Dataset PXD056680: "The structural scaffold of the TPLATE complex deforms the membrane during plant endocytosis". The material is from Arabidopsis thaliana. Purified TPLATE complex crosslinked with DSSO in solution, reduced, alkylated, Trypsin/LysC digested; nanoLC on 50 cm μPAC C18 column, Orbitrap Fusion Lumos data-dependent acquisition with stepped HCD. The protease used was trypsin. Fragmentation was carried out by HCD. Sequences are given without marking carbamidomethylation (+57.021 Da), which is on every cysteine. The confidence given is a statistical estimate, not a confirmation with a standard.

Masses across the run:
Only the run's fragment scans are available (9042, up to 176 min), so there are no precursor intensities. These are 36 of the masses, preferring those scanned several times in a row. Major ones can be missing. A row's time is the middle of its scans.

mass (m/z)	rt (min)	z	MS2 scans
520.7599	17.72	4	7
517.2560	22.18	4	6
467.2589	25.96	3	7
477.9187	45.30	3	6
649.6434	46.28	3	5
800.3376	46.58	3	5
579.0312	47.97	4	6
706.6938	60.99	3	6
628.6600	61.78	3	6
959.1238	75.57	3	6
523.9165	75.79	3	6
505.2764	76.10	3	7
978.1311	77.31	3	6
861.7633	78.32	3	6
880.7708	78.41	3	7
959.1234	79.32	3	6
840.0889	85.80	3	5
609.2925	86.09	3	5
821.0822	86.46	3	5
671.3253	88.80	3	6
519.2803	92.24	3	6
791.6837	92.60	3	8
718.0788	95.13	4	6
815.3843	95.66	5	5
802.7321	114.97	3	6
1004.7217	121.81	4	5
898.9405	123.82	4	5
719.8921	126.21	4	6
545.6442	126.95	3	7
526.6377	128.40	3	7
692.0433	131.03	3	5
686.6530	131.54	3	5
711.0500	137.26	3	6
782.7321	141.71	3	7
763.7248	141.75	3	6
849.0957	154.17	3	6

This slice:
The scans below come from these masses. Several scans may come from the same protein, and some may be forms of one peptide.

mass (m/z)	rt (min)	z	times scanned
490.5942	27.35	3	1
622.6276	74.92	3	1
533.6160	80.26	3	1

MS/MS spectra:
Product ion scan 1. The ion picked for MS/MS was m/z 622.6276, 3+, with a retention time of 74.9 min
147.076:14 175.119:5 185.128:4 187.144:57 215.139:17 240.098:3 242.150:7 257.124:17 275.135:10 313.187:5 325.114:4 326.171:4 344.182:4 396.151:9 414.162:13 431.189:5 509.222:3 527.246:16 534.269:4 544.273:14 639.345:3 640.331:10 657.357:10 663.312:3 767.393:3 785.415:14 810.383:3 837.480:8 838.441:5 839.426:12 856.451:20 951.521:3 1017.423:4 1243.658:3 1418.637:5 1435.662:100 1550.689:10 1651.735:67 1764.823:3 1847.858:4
Possible identities:
1. TLTDPQRDEFEDMLR	almost certain
Protein: Protein RRC1 (RRC1, Q9C5J3)
Identified fragments: 175.119 -> y1 +R, 534.269 -> y4 +DML, 663.312 -> y5 +E, 810.383 -> y6 +F, 1435.662 -> y11, 1550.689 -> y12 +D, 1651.735 -> y13 +T, 1764.823 -> y14 +L, 215.139 -> b2 +TL, 1418.637 -> y11-NH3, 187.144 -> a2

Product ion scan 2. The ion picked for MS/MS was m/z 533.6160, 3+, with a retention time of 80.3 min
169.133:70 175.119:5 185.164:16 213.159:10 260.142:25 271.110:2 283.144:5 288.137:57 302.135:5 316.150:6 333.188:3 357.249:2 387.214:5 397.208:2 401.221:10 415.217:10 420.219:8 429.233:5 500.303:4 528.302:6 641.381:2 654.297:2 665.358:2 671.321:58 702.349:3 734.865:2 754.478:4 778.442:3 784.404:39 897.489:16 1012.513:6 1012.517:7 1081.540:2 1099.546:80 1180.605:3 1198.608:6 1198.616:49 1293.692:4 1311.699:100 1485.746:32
Possible identities:
1. (carb)-LMLVSDIIHNSSAR	about even
2. (carb)-LMLVSDILHNSSAR	less likely
The I/L forms fit the peaks equally well.
Protein: Protein RRC1 (RRC1, Q9C5J3) (or a close relative), if the peptide is right
Identified fragments, assuming the first: 175.119 -> y1 +R, 333.188 -> y3 +SA, 420.219 -> y4 +S, 671.321 -> y6 +HN, 784.404 -> y7 +I, 897.489 -> y8 +I, 1012.517 -> y9 +D, 1099.546 -> y10 +S, 1198.616 -> y11 +V, 1311.699 -> y12 +L, 288.137 -> b2 +(carb)-LM, 401.221 -> b3 +L, 702.349 -> b6 +VSD, 654.297 -> y6-NH3, 1081.540 -> y10-H2O, 1180.605 -> y11-H2O, 1293.692 -> y12-H2O, 260.142 -> a2, 185.164 -> internal LV-CO, 213.159 -> internal LV, 302.135 -> internal VSD, 316.150 -> internal SDI, 415.217 -> internal LVSD, 429.233 -> internal SDII

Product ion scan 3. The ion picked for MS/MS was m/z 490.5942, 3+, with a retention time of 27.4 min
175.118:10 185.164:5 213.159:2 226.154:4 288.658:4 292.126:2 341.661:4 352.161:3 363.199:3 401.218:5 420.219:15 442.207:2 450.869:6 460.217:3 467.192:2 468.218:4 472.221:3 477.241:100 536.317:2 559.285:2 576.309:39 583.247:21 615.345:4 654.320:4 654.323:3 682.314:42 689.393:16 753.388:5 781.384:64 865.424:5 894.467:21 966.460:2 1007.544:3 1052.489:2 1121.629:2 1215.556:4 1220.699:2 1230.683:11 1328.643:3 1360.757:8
Possible identities:
1. (carb)-STVHDVVLVGGSTR	more likely than not
Protein: Heat shock 70 kDa protein 1 (HSP70-1, P22953), if the peptide is right
Identified fragments: 175.118 -> y1 +R, 363.199 -> y3 +ST, 420.219 -> y4 +G, 477.241 -> y5 +G, 576.309 -> y6 +V, 288.658 -> y6^2, 689.393 -> y7 +L, 468.218 -> b4, 583.247 -> b5 +D, 292.126 -> b5^2, 682.314 -> b6 +V, 341.661 -> b6^2, 781.384 -> b7 +V, 894.467 -> b8 +L, 460.217 -> y5-NH3, 559.285 -> y6-NH3, 654.320 -> a6, 753.388 -> a7, 185.164 -> internal VL-CO, 213.159 -> internal VL, 352.161 -> internal VHD

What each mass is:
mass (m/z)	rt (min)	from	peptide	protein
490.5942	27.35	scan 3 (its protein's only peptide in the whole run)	(carb)-STVHDVVLVGGSTR (uncertain)	HSP70-1, if the peptide is right (rests on one peptide)
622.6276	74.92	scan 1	TLTDPQRDEFEDMLR	RRC1
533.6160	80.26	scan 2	(carb)-LMLVSDIIHNSSAR (only a guess)	RRC1 (or a close relative), if the peptide is right